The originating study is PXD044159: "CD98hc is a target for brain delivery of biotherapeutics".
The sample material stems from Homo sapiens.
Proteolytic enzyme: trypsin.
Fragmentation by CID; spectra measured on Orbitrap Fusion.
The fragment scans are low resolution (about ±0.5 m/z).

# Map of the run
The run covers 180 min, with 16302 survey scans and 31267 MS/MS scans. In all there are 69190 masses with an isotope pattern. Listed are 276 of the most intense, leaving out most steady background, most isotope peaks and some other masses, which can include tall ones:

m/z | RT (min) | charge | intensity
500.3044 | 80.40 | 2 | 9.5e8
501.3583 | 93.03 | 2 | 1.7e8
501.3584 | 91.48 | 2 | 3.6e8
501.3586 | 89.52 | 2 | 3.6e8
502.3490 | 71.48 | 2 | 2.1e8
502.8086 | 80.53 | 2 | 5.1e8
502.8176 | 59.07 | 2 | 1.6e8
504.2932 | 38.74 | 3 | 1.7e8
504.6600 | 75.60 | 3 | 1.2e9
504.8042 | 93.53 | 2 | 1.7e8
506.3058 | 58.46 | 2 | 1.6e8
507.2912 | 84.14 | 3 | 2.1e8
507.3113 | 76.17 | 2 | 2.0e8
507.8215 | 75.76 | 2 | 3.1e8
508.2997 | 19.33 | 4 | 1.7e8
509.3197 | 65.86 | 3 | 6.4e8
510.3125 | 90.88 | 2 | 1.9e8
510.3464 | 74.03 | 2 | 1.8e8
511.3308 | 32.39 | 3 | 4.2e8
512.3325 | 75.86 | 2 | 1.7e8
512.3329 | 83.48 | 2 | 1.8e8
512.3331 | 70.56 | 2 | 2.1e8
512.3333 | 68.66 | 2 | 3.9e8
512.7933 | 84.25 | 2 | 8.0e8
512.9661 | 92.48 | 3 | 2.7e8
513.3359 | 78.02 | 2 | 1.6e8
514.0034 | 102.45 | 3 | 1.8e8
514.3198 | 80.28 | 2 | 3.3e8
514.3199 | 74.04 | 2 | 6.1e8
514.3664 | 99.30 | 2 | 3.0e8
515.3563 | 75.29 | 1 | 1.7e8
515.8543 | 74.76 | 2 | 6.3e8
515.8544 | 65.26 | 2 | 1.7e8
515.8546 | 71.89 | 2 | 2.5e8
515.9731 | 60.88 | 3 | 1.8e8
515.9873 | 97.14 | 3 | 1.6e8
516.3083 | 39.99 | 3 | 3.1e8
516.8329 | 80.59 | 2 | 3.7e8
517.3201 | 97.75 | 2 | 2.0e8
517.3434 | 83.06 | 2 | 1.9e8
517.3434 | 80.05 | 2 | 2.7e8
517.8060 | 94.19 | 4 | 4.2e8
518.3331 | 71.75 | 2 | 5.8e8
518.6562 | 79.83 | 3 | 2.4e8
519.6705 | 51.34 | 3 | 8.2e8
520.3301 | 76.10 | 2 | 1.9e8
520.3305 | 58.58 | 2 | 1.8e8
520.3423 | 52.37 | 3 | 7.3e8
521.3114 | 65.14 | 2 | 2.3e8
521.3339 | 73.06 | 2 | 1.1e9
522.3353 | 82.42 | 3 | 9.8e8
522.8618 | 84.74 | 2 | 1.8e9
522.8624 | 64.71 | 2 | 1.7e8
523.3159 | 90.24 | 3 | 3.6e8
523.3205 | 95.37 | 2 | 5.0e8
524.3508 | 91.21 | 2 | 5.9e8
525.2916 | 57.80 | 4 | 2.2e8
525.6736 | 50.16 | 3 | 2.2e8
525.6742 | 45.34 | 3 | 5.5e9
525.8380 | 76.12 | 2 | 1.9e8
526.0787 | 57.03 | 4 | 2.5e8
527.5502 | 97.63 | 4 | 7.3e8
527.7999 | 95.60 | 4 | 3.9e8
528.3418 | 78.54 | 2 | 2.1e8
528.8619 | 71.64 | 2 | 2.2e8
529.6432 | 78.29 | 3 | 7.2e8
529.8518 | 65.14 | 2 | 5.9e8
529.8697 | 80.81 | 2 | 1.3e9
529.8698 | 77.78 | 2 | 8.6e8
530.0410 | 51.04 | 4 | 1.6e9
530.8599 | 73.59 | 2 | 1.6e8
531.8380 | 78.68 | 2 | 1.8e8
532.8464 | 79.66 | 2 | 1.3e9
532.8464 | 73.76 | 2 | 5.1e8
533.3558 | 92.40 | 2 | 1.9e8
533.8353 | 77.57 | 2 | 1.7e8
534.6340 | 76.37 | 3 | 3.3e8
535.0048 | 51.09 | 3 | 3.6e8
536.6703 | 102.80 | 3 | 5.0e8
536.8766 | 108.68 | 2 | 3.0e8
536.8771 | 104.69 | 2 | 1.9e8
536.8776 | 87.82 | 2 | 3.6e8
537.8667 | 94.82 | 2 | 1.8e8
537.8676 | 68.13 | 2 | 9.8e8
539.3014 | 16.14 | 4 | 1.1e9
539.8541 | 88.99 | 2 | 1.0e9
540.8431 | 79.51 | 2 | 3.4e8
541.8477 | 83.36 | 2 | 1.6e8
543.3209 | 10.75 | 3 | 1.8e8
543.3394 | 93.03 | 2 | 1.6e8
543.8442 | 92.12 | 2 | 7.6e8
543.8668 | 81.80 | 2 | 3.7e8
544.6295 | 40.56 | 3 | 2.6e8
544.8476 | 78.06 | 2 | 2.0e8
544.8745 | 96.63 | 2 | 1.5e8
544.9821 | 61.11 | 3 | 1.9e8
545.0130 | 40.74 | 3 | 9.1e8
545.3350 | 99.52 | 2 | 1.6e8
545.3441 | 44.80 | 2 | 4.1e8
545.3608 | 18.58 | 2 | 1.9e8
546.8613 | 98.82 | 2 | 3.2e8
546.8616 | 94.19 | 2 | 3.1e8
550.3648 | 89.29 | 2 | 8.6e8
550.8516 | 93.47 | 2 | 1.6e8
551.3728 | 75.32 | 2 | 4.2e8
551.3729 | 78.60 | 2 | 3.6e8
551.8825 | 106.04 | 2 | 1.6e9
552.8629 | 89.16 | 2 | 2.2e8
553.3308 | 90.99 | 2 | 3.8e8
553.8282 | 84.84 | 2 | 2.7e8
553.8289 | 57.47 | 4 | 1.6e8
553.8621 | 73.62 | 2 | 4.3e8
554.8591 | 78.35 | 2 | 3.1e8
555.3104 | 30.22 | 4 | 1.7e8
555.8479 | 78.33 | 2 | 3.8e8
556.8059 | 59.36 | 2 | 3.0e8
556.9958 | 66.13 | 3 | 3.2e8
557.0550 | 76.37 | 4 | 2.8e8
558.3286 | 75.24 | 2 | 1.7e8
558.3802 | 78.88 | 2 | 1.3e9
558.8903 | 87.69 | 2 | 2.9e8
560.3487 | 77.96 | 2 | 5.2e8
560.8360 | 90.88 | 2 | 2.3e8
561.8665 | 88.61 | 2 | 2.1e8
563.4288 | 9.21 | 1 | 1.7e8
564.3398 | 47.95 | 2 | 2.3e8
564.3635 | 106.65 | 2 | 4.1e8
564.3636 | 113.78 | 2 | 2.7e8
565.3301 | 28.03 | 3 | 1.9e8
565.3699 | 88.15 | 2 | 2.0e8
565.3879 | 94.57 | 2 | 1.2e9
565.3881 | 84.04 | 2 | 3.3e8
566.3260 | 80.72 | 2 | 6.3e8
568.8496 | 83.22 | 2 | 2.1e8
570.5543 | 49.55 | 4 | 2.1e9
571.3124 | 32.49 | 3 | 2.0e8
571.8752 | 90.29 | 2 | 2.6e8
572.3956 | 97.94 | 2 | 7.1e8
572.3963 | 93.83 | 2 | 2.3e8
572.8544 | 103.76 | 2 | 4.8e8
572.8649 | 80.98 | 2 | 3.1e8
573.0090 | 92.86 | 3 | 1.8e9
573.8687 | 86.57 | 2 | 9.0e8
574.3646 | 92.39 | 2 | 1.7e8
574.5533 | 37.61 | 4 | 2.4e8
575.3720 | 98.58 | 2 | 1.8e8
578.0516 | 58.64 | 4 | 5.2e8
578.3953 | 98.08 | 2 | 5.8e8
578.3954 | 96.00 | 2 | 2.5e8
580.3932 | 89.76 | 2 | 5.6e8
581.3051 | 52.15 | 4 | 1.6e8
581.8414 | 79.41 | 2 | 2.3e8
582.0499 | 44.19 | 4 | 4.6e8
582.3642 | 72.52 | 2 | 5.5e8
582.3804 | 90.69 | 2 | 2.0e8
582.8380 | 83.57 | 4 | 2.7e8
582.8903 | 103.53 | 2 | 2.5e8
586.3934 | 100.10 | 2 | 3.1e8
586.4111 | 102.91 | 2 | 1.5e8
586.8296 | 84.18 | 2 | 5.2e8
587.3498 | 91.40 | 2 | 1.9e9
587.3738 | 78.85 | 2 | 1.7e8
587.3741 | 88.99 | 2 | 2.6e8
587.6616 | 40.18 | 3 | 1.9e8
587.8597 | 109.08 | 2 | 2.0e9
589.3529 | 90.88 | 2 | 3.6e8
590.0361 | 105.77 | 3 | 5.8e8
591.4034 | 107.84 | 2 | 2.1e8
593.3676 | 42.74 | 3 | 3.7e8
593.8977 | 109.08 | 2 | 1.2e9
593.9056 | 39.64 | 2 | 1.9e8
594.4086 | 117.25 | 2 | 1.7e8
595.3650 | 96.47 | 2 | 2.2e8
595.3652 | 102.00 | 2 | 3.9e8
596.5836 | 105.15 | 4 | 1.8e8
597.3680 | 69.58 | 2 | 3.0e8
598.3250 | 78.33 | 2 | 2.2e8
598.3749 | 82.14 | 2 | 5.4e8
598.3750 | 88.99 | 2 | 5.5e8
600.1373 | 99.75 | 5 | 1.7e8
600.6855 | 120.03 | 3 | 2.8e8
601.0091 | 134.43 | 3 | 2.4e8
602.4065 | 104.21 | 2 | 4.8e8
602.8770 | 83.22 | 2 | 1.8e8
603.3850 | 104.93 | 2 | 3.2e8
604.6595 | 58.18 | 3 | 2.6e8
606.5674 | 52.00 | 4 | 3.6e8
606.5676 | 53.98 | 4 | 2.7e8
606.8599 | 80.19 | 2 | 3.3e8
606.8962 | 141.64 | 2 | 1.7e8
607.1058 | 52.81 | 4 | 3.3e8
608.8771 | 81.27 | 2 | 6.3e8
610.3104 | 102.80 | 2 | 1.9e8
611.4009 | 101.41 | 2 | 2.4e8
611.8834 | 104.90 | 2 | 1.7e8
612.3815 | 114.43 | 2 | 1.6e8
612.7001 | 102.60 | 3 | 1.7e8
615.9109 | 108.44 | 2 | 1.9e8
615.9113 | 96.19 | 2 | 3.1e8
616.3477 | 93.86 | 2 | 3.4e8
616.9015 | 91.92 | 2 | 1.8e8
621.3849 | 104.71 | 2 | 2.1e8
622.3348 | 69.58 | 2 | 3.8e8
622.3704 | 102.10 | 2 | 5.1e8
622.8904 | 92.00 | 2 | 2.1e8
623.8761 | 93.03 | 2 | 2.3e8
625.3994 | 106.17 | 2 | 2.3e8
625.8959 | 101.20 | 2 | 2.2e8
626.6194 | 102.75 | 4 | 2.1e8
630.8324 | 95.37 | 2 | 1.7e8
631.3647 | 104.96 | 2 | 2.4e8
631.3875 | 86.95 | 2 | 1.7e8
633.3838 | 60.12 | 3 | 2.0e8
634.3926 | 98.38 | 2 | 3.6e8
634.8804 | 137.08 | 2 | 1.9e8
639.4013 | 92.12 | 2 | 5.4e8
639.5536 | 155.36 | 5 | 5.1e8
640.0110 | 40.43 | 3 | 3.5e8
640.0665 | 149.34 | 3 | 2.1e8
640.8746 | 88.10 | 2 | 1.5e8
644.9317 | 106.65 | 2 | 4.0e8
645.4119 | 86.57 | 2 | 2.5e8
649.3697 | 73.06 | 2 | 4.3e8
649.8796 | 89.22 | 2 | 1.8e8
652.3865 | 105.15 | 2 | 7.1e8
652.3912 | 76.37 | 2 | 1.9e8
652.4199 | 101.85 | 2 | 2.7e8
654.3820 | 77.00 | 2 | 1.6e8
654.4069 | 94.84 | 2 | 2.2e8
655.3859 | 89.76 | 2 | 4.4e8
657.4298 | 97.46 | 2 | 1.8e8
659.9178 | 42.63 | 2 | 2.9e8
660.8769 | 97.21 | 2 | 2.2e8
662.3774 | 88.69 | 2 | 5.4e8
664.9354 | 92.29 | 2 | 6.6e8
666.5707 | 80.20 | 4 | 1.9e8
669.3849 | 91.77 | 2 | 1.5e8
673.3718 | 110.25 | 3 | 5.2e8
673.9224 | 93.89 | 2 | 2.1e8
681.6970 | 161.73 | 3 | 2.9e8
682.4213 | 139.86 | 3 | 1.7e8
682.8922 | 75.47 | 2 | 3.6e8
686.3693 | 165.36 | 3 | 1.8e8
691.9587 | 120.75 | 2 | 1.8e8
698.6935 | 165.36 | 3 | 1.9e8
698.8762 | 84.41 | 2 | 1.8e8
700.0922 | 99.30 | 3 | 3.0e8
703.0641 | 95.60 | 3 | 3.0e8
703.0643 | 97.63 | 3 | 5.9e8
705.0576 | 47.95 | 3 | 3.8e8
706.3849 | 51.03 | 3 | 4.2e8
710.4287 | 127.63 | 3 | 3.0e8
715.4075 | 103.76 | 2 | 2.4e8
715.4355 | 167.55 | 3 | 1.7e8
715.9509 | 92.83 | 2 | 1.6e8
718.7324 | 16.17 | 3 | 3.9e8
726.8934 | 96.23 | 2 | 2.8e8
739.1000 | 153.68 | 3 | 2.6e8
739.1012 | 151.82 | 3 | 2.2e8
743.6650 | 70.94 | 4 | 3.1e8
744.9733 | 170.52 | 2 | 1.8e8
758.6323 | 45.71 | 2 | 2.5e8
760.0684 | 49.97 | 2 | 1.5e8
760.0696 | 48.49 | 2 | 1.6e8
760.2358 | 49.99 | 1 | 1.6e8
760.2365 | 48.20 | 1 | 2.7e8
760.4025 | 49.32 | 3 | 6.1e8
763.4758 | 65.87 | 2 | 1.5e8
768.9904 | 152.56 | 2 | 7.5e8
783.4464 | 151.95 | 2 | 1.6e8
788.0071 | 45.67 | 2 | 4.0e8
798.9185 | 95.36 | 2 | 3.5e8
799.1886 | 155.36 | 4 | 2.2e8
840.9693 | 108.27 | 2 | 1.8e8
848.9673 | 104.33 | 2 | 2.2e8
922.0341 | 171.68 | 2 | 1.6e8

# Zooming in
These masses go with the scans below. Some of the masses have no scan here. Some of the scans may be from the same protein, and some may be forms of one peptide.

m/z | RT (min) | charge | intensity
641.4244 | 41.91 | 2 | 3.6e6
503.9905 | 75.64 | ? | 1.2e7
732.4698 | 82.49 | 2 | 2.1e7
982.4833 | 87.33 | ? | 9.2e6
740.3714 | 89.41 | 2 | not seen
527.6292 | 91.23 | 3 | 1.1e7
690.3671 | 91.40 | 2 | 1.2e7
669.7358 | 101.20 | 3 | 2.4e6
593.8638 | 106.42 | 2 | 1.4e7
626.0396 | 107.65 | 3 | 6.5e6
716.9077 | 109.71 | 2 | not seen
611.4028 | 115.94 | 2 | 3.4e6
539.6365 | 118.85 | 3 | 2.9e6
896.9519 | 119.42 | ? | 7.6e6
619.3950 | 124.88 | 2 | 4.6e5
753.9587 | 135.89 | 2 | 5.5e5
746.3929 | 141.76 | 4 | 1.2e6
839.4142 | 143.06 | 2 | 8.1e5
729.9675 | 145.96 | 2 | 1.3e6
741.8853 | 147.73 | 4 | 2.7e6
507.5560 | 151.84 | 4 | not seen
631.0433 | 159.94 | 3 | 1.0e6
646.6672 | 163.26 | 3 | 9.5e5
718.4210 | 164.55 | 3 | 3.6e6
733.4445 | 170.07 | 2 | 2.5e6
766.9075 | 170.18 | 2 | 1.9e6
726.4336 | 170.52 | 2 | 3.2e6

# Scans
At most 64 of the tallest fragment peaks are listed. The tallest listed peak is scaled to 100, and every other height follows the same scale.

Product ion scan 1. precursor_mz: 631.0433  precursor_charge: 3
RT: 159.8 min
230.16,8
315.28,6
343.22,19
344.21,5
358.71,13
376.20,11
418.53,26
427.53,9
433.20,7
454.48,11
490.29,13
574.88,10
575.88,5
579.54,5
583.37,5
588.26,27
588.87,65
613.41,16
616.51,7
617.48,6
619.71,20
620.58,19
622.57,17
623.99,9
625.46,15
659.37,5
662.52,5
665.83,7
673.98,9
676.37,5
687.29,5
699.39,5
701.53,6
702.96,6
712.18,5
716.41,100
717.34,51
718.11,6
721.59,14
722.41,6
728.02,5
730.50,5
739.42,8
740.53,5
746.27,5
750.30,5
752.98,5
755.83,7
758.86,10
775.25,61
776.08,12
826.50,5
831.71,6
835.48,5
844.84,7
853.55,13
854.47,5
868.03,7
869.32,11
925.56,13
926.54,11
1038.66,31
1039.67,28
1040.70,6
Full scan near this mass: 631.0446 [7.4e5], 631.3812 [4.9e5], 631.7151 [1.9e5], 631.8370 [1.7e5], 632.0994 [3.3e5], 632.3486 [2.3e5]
Best hit: (tmt)-IPVLSWIHPENK(tmt) (0.99)
Peak labels: 315.28 a1, 343.22 b1, 358.71 y4 2+, 376.20 y1, 454.48 b6-H2O 2+, 490.29 y2, 588.26 b8 2+, 699.39 y4-NH3, 701.53 b10 2+, 716.41 y4, 717.34 y4 M+1, 739.42 b5, 740.53 b5 M+1, 758.86 b11 2+, 775.25 y11 2+, 835.48 y5-H2O, 853.55 y5, 854.47 y5 M+1, 925.56 b6, 1038.66 b7

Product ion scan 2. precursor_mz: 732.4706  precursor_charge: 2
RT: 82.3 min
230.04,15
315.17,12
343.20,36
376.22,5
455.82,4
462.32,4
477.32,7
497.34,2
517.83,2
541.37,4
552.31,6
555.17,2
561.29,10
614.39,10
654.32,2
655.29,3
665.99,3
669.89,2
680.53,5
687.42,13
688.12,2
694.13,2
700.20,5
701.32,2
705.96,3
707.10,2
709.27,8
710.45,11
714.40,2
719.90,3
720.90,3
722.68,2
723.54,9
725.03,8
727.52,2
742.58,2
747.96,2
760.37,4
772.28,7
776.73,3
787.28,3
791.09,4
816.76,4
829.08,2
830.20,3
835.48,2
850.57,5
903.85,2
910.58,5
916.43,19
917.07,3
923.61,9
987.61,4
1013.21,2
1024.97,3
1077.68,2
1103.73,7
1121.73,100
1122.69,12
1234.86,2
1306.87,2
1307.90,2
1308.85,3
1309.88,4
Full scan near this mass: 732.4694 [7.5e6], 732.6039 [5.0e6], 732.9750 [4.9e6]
Best hit: (tmt)-IPTPVIHTK(tmt) (0.99)
Peak labels: 315.17 a1, 343.20 b1, 376.22 y1, 462.32 y6 2+, 477.32 y2, 541.37 b3, 561.29 y8 2+, 614.39 y3, 710.45 y4-NH3, 723.54 precursor-H2O 2+, 727.52 y4, 850.57 b6, 923.61 y6, 987.61 b7, 1103.73 y8-H2O, 1121.73 y8, 1122.69 y8 M+1

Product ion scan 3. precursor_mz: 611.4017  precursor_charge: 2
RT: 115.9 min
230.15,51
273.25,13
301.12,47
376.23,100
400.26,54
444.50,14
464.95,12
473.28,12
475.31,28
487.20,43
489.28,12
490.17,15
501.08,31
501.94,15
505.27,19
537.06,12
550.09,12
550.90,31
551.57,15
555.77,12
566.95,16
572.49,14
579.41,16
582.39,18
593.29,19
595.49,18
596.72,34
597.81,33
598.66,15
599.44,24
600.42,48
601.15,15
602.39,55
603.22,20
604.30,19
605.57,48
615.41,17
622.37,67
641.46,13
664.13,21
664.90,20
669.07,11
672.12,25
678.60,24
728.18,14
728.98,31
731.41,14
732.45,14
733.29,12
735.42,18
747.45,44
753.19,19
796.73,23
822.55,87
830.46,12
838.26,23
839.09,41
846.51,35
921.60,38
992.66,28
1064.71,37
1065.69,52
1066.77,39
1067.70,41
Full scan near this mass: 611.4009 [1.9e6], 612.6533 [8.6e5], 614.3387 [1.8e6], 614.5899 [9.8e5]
Best hit: (tmt)-AVSIFVK(tmt) (0.99)
Peak labels: 273.25 a1, 301.12 b1, 376.23 y1, 400.26 b2, 475.31 y2, 487.20 b3, 582.39 b4-H2O, 600.42 b4, 602.39 precursor-H2O 2+, 622.37 y3, 735.42 y4, 747.45 b5, 822.55 y5, 846.51 b6, 921.60 y6

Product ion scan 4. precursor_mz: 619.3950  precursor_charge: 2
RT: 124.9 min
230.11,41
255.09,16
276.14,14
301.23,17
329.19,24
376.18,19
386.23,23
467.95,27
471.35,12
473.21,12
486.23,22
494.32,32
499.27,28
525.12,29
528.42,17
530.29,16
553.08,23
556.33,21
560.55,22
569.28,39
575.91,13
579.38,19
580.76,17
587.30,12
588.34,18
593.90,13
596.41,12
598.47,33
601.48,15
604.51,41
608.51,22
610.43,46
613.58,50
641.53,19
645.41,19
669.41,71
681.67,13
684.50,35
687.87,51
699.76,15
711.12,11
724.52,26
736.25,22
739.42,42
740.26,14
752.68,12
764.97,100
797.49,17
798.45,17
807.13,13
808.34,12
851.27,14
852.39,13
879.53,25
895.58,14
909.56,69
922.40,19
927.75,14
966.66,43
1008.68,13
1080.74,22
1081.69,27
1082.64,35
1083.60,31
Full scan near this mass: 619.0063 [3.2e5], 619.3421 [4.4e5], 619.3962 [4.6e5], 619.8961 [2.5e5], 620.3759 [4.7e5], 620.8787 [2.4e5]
Best hit: (tmt)-VGLGLPLSPR (0.99)
Peak labels: 255.09 y2-NH3, 301.23 a1, 329.19 b1, 386.23 b2, 471.35 a3, 499.27 b3, 528.42 a4, 556.33 b4, 569.28 y5, 610.43 precursor-H2O 2+, 669.41 b5, 739.42 y7, 740.26 y7 M+1, 879.53 b7, 909.56 y9, 966.66 b8

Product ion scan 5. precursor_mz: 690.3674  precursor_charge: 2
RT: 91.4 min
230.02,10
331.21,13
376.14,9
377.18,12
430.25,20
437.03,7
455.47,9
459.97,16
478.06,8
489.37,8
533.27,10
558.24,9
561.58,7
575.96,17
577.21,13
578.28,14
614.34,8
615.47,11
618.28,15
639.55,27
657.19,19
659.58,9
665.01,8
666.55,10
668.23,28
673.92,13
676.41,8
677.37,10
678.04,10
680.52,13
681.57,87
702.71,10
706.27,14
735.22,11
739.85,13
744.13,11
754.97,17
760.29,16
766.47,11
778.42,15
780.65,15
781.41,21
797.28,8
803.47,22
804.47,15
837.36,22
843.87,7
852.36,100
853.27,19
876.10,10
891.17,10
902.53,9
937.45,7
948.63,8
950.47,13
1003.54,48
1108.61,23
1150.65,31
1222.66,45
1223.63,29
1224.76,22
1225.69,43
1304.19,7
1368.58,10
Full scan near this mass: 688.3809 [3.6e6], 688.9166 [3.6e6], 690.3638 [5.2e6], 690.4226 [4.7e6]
Best hit: (tmt)-FTVNLSGC(cam)PR (0.99)
Peak labels: 377.18 b1, 489.37 y4, 558.24 y5-H2O, 681.57 precursor-H2O 2+, 803.47 y7, 902.53 y8, 948.63 b7, 1003.54 y9, 1108.61 b8

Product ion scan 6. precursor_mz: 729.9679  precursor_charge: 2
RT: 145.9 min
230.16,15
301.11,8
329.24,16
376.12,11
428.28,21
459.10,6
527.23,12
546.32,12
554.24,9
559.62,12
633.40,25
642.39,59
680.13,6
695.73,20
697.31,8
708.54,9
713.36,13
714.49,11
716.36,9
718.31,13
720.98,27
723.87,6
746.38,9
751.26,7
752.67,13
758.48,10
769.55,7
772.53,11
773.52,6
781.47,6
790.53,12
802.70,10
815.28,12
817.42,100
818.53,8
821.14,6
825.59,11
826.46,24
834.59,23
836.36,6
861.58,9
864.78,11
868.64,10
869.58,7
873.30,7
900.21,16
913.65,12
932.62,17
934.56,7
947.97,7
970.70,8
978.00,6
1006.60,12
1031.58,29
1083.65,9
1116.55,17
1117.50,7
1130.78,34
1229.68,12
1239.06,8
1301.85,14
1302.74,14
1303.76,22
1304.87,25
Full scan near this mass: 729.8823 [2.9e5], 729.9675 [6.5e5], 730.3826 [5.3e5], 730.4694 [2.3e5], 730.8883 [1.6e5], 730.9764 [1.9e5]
Best hit: (tmt)-VVVDALSGLK(tmt) (0.99)
Peak labels: 329.24 b1, 376.12 y1, 428.28 b2, 527.23 b3, 546.32 y3, 633.40 y4, 642.39 b4, 713.36 b5, 720.98 precursor-H2O 2+, 746.38 y5, 817.42 y6, 818.53 y6 M+1, 826.46 b6, 913.65 b7, 932.62 y7, 970.70 b8, 1031.58 y8, 1083.65 b9, 1130.78 y9

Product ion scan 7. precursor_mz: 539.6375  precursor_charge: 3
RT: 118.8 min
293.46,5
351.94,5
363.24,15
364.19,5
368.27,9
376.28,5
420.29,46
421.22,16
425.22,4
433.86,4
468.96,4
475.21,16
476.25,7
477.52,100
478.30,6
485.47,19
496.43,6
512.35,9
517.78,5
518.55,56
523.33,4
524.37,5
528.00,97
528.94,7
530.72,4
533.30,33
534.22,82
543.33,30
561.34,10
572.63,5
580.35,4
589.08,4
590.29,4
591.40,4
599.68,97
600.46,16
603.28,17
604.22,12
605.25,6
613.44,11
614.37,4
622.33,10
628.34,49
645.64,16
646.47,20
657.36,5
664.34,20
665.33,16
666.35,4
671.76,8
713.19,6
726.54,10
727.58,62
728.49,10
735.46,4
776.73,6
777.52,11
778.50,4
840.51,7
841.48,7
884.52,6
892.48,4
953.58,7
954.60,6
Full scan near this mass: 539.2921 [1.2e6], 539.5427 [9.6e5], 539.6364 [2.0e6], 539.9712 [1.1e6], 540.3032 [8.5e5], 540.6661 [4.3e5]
Best hit: (tmt)-PSAAGINLMIGSTR (0.99)
Peak labels: 363.24 y3, 364.19 y3 M+1, 420.29 y4, 421.22 y4 M+1, 477.52 b8 2+, 485.47 b3, 533.30 y5, 599.68 b10 2+, 613.44 b5, 614.37 b5 M+1, 628.34 b11 2+, 664.34 y6, 671.76 b12 2+, 726.54 b6, 777.52 y7, 778.50 y7 M+1, 840.51 b7, 953.58 b8

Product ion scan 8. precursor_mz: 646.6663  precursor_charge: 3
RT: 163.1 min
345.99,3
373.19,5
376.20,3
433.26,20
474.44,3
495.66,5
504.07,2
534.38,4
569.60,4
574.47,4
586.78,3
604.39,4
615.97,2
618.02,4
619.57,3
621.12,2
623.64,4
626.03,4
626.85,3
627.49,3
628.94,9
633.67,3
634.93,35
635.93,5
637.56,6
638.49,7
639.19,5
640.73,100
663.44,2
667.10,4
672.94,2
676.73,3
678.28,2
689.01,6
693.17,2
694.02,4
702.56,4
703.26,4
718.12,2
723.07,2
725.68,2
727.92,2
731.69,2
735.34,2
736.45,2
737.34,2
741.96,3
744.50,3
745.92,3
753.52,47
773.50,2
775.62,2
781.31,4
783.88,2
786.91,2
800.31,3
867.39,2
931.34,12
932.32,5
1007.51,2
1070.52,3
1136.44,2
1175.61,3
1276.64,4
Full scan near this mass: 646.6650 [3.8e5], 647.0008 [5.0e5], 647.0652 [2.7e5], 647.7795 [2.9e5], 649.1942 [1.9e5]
Best hit: (tmt)-FM(ox)FEMPFTQTGK(tmt) (0.95)
Peak labels: 376.20 y1, 433.26 y2, 534.38 y3, 640.73 precursor-H2O 3+, 753.52 b10 2+, 781.31 y11 2+, 800.31 b4, 931.34 b5, 932.32 b5 M+1, 1007.51 y7, 1175.61 b7, 1276.64 b8

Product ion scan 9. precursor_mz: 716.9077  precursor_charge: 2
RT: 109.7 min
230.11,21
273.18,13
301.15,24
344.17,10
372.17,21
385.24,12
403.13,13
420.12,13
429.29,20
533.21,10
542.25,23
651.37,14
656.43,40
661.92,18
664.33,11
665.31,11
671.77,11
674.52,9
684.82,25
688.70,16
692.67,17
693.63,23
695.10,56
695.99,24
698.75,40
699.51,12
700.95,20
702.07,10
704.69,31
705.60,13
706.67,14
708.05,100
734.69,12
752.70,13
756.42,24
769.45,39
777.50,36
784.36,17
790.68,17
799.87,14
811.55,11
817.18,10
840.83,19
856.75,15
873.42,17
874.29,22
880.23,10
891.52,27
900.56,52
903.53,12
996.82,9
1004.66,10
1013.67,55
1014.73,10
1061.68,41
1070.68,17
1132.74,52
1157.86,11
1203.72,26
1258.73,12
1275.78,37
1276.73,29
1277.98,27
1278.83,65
Relative to scan 7, the neutral mass is about 184.09 Da lighter. The peaks in common include that scan's y4, y5, y6 and y7. Moved by the same mass: that scan's b3 to 301.15 (b1 here), b5 to 429.29 (b3 here), b6 to 542.25 (b4 here), b7 to 656.43 (b5 here), b8 to 769.45 (b6 here).
Best hit: (tmt)-AAGINLMIGSTR (0.99)
Peak labels: 273.18 a1, 301.15 b1, 372.17 b2, 420.12 y4, 429.29 b3, 533.21 y5, 542.25 b4, 656.43 b5, 664.33 y6, 708.05 precursor-H2O 2+, 769.45 b6, 777.50 y7, 891.52 y8, 900.56 b7, 1004.66 y9, 1013.67 b8, 1014.73 b8 M+1, 1061.68 y10, 1070.68 b9, 1132.74 y11, 1258.73 b11

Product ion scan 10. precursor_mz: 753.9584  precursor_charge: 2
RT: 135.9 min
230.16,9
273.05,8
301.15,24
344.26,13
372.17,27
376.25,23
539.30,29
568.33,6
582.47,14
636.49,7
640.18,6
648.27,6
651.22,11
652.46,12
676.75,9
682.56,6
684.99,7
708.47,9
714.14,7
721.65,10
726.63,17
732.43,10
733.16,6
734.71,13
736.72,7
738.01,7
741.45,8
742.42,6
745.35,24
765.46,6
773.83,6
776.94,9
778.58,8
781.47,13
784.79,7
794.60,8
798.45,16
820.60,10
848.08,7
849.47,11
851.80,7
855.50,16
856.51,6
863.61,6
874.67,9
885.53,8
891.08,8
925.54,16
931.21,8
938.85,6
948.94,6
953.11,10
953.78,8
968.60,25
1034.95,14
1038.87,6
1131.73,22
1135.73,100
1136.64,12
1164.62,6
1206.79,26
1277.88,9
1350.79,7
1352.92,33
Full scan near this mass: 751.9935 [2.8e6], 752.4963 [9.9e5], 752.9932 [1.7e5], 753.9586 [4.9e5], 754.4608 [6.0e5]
Best hit: (tmt)-AAPIC(cam)LLYK(tmt) (0.99)
Peak labels: 301.15 b1, 344.26 a2, 372.17 b2, 376.25 y1, 539.30 y2, 568.33 y7 2+, 582.47 b4, 652.46 y3, 742.42 b5, 765.46 y4, 855.50 b6, 856.51 b6 M+1, 925.54 y5, 968.60 b7, 1131.73 b8, 1135.73 y7, 1136.64 y7 M+1, 1206.79 y8

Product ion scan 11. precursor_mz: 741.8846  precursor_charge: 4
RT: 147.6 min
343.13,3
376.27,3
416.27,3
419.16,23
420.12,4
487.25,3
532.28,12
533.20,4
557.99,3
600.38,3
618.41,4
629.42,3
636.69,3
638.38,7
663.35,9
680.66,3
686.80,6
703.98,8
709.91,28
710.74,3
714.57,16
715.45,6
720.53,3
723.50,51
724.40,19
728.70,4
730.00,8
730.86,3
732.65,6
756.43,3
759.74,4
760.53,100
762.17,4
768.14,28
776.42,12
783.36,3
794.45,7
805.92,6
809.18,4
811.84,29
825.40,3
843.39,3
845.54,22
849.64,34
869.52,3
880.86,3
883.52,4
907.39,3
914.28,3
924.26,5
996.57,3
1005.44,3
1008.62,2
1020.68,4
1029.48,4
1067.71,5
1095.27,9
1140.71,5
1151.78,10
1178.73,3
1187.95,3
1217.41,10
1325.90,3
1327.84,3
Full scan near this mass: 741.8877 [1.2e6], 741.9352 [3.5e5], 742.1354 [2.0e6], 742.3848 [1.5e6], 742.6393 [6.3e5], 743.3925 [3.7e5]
Best hit: (tmt)-GPP(ox)GRP(ox)GLP(ox)GADGLP(ox)GPP(ox)GTMLMLPFR (0.65)
Peak labels: 419.16 y3, 420.12 y3 M+1, 532.28 y4, 533.20 y4 M+1, 663.35 y5, 703.98 b13 2+, 714.57 y13-H2O 2+, 723.50 y13 2+, 760.53 b14 2+, 776.42 y6, 845.54 b16 2+, 907.39 y7, 1008.62 y8, 1029.48 b20 2+, 1095.27 b21 2+, 1151.78 b22 2+, 1178.73 y10, 1217.41 b23 2+

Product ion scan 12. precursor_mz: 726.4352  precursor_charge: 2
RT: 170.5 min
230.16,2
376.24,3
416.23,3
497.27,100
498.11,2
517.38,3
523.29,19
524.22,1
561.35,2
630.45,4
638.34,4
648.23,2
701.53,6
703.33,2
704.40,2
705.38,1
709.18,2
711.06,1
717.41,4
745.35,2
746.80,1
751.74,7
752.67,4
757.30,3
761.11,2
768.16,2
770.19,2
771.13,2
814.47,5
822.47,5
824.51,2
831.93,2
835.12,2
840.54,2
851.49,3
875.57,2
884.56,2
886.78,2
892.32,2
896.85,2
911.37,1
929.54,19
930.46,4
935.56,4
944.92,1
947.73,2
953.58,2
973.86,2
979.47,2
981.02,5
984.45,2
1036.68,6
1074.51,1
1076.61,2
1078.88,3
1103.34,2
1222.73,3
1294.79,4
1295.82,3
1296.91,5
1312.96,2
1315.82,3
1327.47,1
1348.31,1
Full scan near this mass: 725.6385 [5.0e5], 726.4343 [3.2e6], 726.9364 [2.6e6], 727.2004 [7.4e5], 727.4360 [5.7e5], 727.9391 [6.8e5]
Best hit: (tmt)-WTLALDFK(tmt) (0.99)
Peak labels: 376.24 y1, 416.23 b1, 517.38 b2, 523.29 y2, 524.22 y2 M+1, 630.45 b3, 638.34 y3, 701.53 b4, 717.41 precursor-H2O 2+, 814.47 b5, 822.47 y5, 929.54 b6, 930.46 b6 M+1, 935.56 y6, 1036.68 y7, 1076.61 b7

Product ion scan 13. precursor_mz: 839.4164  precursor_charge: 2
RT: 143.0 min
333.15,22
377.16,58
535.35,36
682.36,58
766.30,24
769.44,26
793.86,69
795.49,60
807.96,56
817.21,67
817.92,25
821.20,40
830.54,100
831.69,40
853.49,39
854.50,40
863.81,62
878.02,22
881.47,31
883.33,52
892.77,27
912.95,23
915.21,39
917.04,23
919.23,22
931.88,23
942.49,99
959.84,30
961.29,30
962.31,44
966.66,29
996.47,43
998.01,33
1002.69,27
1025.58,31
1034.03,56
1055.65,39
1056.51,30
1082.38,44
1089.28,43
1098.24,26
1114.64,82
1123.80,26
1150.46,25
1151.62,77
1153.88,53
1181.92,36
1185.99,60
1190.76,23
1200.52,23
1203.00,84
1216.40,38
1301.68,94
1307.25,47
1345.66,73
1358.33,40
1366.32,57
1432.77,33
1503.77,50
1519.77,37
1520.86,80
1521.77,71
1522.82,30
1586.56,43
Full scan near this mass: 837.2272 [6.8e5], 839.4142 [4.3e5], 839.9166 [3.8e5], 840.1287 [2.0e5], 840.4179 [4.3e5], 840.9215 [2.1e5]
Best hit: (tmt)-FGTFLFNC(cam)ESAR (0.99)
Peak labels: 333.15 y3, 377.16 b1, 535.35 b3, 682.36 b4, 795.49 b5, 830.54 precursor-H2O 2+, 883.33 y7, 942.49 b6, 996.47 y8, 1301.68 y11, 1345.66 b9, 1432.77 b10, 1503.77 b11

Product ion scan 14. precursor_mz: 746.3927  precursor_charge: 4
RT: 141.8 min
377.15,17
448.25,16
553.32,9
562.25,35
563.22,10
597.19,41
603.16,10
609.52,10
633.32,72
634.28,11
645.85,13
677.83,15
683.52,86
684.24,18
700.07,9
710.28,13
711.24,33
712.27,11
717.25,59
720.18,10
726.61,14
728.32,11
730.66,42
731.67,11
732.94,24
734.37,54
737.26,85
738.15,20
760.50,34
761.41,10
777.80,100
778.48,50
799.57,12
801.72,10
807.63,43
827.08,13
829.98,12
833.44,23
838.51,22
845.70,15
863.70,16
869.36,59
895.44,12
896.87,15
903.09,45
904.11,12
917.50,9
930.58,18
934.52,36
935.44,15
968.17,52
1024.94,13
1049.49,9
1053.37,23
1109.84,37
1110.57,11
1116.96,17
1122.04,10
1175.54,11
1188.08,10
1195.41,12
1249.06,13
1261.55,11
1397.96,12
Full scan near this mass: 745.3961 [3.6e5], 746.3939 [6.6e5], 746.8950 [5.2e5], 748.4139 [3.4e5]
Best hit: (tmt)-FAAEHTIFASNTSSLQITSIANATTR as its M+1 isotope (0.90)
Peak labels: 377.15 y3 or b1, 448.25 y4 or b2, 562.25 y5, 563.22 y5 M+1, 609.52 b9 2+, 633.32 y6, 634.28 y6 M+1, 728.32 y7-H2O, 760.50 b12 2+, 833.44 y8, 838.51 b14-H2O 2+, 845.70 y24 3+, 869.36 y25 3+, 917.50 y9-NH3, 934.52 y9, 935.44 y9 M+1, 968.17 b16 2+, 1024.94 b17 2+, 1175.54 y11

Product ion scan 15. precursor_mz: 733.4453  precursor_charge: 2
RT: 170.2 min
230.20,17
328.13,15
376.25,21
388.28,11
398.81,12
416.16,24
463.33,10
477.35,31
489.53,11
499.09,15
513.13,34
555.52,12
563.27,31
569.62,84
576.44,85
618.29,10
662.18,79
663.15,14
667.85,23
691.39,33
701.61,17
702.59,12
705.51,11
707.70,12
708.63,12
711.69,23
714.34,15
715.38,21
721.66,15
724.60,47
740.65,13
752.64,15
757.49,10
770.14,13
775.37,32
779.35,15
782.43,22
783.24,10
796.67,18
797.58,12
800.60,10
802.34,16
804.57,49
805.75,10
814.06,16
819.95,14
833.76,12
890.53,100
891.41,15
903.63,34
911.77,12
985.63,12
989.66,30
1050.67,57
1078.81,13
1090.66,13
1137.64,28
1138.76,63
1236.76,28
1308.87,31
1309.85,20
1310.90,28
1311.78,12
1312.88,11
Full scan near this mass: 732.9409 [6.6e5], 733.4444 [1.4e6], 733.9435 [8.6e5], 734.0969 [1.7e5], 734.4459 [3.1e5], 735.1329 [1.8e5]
Best hit: (tmt)-WFVLDVTK(tmt) (0.99)
Peak labels: 376.25 y1, 388.28 a1, 416.16 b1, 477.35 y2, 563.27 b2, 576.44 y3, 691.39 y4, 724.60 precursor-H2O 2+, 757.49 b4-H2O, 775.37 b4, 804.57 y5, 805.75 y5 M+1, 890.53 b5, 891.41 b5 M+1, 903.63 y6, 989.66 b6, 1050.67 y7, 1090.66 b7

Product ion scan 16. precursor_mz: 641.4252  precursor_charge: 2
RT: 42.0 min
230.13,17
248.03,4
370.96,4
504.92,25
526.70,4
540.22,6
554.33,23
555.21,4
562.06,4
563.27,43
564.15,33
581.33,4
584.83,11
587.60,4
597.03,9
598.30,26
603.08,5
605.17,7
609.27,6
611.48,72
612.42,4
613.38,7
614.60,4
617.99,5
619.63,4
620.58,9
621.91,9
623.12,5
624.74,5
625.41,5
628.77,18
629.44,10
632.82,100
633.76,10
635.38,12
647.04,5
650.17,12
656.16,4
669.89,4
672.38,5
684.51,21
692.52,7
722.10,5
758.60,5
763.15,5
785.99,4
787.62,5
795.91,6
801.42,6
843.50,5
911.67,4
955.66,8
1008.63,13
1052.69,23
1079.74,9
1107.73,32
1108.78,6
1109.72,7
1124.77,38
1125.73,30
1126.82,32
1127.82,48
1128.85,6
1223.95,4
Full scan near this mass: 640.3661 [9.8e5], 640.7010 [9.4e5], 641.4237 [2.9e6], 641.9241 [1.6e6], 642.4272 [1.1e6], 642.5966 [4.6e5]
Best hit: (tmt)-PK(tmt)PINVR (0.50)
Peak labels: 504.92 b5 2+, 554.33 b6 2+, 581.33 y5-NH3, 598.30 y5, 632.82 precursor-H2O 2+, 684.51 b2, 955.66 y6, 1008.63 b5, 1079.74 a6, 1107.73 b6, 1108.78 b6 M+1

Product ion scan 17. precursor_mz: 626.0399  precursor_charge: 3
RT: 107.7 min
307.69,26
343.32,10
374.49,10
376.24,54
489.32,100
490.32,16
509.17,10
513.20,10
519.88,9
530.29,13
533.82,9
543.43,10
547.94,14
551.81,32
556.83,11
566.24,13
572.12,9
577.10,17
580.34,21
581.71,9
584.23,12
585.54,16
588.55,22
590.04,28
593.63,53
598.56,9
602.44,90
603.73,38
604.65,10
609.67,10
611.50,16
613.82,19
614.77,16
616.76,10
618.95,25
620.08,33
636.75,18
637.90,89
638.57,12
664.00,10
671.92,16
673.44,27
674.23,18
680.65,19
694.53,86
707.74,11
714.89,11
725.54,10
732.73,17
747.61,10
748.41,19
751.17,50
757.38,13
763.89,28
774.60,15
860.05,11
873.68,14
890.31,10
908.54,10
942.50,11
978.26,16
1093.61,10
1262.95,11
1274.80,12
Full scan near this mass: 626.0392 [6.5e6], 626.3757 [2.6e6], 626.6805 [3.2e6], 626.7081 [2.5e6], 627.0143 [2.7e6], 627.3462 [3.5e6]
Best hit: (tmt)-RLDLTNC(cam)TAILK(tmt) (0.99)
Peak labels: 307.69 b3 2+, 376.24 y1, 489.32 y2, 490.32 y2 M+1, 551.81 b7 2+, 602.44 y3, 620.08 precursor-H2O 3+, 637.90 b9 2+, 673.44 y4, 694.53 b10 2+, 751.17 b11 2+, 774.60 y5, 942.50 b6, 1274.80 b9

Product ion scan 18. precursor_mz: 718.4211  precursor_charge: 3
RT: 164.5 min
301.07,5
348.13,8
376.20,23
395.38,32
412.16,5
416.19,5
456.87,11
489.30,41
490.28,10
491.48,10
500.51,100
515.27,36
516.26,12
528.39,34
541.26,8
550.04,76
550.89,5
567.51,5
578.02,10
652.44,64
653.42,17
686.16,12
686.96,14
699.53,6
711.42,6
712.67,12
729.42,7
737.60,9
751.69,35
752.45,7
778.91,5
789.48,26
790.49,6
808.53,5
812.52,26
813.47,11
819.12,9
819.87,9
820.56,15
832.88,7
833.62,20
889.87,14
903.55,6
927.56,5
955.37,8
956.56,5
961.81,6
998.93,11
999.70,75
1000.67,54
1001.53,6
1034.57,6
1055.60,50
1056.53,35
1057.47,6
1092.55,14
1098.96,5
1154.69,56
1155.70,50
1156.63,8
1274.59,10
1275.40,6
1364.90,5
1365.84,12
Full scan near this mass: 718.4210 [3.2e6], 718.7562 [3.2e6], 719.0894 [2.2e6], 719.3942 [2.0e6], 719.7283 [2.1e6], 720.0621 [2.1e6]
Best hit: (tmt)-WVPSLNEVPLHYLK(tmt) (0.99)
Peak labels: 376.20 y1, 395.38 y4 2+, 416.19 b1, 489.30 y2, 490.28 y2 M+1, 500.51 y6 2+, 515.27 b2, 516.26 b2 M+1, 528.39 b7 2+, 550.04 y7 2+, 578.02 b8 2+, 652.44 y3, 653.42 y3 M+1, 699.53 b4, 712.67 precursor-H2O 3+, 751.69 b11 2+, 789.48 y4, 790.49 y4 M+1, 812.52 b5, 813.47 b5 M+1, 832.88 b12 2+, 889.87 b13 2+, 999.70 y6, 1000.67 y6 M+1, 1055.60 b7, 1056.53 b7 M+1, 1154.69 b8, 1155.70 b8 M+1, 1364.90 b10

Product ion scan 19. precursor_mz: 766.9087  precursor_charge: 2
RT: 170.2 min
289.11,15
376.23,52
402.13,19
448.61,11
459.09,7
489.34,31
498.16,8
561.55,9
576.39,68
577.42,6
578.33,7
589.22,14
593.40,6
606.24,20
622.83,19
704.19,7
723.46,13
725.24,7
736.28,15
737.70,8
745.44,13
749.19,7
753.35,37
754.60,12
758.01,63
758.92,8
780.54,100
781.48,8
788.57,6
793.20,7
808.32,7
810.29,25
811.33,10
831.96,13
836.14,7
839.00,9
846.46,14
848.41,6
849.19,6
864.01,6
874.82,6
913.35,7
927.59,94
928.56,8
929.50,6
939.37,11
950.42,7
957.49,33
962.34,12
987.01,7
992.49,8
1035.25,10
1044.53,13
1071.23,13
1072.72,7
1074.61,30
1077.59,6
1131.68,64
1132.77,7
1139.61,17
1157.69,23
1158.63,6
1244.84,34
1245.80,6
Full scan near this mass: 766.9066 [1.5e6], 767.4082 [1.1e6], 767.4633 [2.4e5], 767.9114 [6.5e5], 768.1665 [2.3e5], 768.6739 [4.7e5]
Best hit: C(cam)QLGFFGFSIK(tmt) (0.99)
Peak labels: 289.11 b2, 376.23 y1, 402.13 b3, 459.09 b4, 489.34 y2, 576.39 y3, 577.42 y3 M+1, 578.33 a5, 589.22 b5-NH3, 606.24 b5, 622.83 y9 2+, 723.46 y4, 736.28 b6-NH3, 753.35 b6, 758.01 precursor-H2O 2+, 780.54 y5, 781.48 y5 M+1, 810.29 b7, 811.33 b7 M+1, 927.59 y6, 928.56 y6 M+1, 939.37 b8-H2O, 957.49 b8, 1044.53 b9, 1074.61 y7, 1131.68 y8, 1132.77 y8 M+1, 1139.61 b10-H2O, 1157.69 b10, 1158.63 b10 M+1, 1244.84 y9, 1245.80 y9 M+1

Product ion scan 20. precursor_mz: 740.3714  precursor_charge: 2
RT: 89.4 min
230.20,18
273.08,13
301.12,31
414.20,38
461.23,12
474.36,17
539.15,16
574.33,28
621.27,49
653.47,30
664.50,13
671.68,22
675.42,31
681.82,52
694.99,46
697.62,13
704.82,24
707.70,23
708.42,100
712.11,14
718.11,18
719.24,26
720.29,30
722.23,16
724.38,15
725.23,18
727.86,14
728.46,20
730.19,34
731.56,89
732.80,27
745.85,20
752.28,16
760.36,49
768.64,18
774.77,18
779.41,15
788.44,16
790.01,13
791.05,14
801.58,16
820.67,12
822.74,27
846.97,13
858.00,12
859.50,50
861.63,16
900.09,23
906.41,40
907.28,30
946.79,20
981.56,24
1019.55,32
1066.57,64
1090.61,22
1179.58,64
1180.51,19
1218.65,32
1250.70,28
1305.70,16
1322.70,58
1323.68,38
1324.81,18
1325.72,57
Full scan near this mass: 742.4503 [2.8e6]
Best hit: (tmt)-ALC(cam)WVC(cam)AQSR (0.99)
Peak labels: 301.12 b1, 414.20 b2, 461.23 y4, 574.33 b3, 621.27 y5, 720.29 y6, 731.56 precursor-H2O 2+, 760.36 b4, 859.50 b5, 906.41 y7, 907.28 y7 M+1, 1019.55 b6, 1066.57 y8, 1090.61 b7, 1179.58 y9, 1180.51 y9 M+1, 1218.65 b8, 1305.70 b9

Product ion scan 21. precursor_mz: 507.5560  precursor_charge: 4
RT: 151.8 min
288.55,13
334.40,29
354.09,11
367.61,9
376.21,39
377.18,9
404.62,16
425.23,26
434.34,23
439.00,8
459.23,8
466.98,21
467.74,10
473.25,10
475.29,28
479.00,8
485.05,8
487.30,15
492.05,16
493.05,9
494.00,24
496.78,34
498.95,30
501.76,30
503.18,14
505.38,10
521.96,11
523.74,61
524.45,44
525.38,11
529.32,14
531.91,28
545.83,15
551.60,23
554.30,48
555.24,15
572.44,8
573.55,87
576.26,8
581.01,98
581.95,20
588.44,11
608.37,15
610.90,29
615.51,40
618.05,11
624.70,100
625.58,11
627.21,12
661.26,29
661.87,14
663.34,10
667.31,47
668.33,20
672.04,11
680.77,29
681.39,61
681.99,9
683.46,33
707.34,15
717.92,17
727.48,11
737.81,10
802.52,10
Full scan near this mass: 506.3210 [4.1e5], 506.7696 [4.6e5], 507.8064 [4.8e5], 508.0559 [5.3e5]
Best hit: (tmt)-FK(tmt)PTIDSIIEHLR (0.99)
Peak labels: 425.23 y3, 434.34 y7 2+, 466.98 b4 2+, 554.30 y4, 555.24 y4 M+1, 581.01 b6 2+, 615.51 b7-H2O 2+, 624.70 b7 2+, 667.31 y5, 668.33 y5 M+1, 681.39 b8 2+

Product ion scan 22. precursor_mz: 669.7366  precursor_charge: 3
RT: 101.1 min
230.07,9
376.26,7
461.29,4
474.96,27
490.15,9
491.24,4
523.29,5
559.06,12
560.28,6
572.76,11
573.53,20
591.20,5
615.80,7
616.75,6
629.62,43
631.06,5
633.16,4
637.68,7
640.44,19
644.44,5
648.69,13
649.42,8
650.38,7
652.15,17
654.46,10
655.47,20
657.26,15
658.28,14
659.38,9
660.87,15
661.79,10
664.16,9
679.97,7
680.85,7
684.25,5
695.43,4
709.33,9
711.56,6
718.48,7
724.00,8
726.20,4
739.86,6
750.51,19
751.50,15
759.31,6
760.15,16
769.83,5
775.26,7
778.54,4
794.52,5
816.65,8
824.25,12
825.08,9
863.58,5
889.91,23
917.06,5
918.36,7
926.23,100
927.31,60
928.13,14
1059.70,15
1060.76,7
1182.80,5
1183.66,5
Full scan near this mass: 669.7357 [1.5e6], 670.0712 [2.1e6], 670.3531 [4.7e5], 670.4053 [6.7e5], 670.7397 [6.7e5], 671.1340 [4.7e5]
Best hit: (tmt)-METK(tmt)PVITC(cam)LK(tmt) (0.99)
Peak labels: 376.26 y1, 474.96 b4 2+, 490.15 b2, 523.29 b5 2+, 572.76 b6 2+, 591.20 b3, 629.62 b7 2+, 649.42 y3, 679.97 b8 2+, 709.33 y8 2+, 750.51 y4, 760.15 b9 2+, 816.65 b10 2+, 824.25 y10 2+, 863.58 y5, 1059.70 y7, 1060.76 y7 M+1

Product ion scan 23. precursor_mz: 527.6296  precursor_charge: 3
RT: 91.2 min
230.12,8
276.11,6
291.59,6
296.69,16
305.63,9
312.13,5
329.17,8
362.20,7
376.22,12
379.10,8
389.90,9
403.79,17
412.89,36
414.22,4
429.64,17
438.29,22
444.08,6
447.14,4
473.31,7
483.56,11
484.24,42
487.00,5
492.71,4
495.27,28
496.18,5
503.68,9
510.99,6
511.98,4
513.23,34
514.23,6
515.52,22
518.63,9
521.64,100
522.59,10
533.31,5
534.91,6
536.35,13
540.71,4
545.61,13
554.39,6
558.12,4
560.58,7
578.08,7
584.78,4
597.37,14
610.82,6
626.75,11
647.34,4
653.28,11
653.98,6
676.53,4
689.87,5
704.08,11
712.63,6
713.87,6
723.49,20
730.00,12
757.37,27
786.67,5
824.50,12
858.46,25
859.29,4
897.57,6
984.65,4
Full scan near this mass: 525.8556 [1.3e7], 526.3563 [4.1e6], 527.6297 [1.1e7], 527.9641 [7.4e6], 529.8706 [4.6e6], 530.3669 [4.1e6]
Best hit: (tmt)-VPSPLTC(cam)LAHTR (0.99)
Peak labels: 276.11 y2, 329.17 b1, 379.10 y6 2+, 403.79 b6-H2O 2+, 412.89 b6 2+, 429.64 y7 2+, 484.24 y4, 495.27 b3-H2O, 496.18 b3-H2O M+1, 513.23 b3, 514.23 b3 M+1, 521.64 precursor-H2O 3+, 534.91 y9 2+, 584.78 b9 2+, 597.37 y5, 626.75 y11 2+, 653.28 b10 2+, 704.08 b11 2+, 723.49 b5, 757.37 y6, 824.50 b6, 858.46 y7, 859.29 y7 M+1, 984.65 b7

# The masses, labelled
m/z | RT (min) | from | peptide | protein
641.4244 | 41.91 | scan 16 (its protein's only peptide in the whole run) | (tmt)-PK(tmt)PINVR (only a guess) | RDX (or a close relative), if the peptide is right (rests on one peptide)
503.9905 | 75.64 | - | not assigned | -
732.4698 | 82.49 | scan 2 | (tmt)-IPTPVIHTK(tmt) | CKMT1A
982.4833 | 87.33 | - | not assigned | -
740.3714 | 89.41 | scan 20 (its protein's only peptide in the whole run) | (tmt)-ALC(cam)WVC(cam)AQSR | TRIM21 (rests on one peptide)
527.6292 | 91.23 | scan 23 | (tmt)-VPSPLTC(cam)LAHTR | KBTBD6
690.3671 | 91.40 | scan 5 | (tmt)-FTVNLSGC(cam)PR | MCMBP
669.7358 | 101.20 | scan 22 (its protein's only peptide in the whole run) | (tmt)-METK(tmt)PVITC(cam)LK(tmt) | TSPAN7 (rests on one peptide)
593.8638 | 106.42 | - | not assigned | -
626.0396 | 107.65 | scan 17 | (tmt)-RLDLTNC(cam)TAILK(tmt) | KBTBD6 (or a close relative)
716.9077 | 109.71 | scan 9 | (tmt)-AAGINLMIGSTR | DHX9
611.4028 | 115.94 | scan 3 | (tmt)-AVSIFVK(tmt) | PTH1R
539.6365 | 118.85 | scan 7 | (tmt)-PSAAGINLMIGSTR | DHX9
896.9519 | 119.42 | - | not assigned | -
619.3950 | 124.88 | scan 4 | (tmt)-VGLGLPLSPR | PTH1R
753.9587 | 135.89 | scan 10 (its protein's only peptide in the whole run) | (tmt)-AAPIC(cam)LLYK(tmt) | ALOX5 (rests on one peptide)
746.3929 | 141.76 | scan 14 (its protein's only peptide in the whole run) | (tmt)-FAAEHTIFASNTSSLQITSIANATTR as its M+1 isotope | HADH (rests on one peptide)
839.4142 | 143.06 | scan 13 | (tmt)-FGTFLFNC(cam)ESAR | MTM1
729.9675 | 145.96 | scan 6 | (tmt)-VVVDALSGLK(tmt) | CKMT1A
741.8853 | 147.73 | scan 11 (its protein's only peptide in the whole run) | (tmt)-GPP(ox)GRP(ox)GLP(ox)GADGLP(ox)GPP(ox)GTMLMLPFR (uncertain) | COL5A1 (or a close relative), if the peptide is right (rests on one peptide)
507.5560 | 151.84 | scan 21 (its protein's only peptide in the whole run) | (tmt)-FK(tmt)PTIDSIIEHLR | HSPA12A (rests on one peptide)
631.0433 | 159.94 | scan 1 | (tmt)-IPVLSWIHPENK(tmt) | MTM1
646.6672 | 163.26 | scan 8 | (tmt)-FM(ox)FEMPFTQTGK(tmt) | DOCK9
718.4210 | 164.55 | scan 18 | (tmt)-WVPSLNEVPLHYLK(tmt) | MCMBP
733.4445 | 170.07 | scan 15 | (tmt)-WFVLDVTK(tmt) | SBF2
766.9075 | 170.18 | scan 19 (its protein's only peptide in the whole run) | C(cam)QLGFFGFSIK(tmt) | LAMC3 (rests on one peptide)
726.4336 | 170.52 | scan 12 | (tmt)-WTLALDFK(tmt) | PTH1R

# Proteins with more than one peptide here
- Scans 1 and 13: 2 peptides of Myotubularin (MTM1, Q13496). These scans cover residues 225-236 and 475-486 of its 603 residues.
- Scans 2 and 6: 2 peptides of Creatine kinase U-type, mitochondrial (CKMT1A, P12532). These scans cover residues 190-199 and 408-416 of its 417 residues.
- Scans 3, 4 and 12: 3 peptides of Parathyroid hormone/parathyroid hormone-related peptide receptor (PTH1R, Q03431). These scans cover residues 234-240, 477-484 and 512-521 of its 593 residues.
- Scans 5 and 18: 2 peptides of Mini-chromosome maintenance complex-binding protein (MCMBP, Q9BTE3). These scans cover residues 48-61 and 389-398 of its 642 residues.
- Scans 7 and 9: 2 peptides of ATP-dependent RNA helicase A (DHX9, Q08211). These scans cover residues 1141-1154 of its 1270 residues.
- Scans 17 and 23: 2 peptides of Kelch repeat and BTB domain-containing protein 6 (KBTBD6, Q86V97). These scans cover residues 167-178 and 369-380 of its 674 residues. 1 of the peptides could also come from a close relative.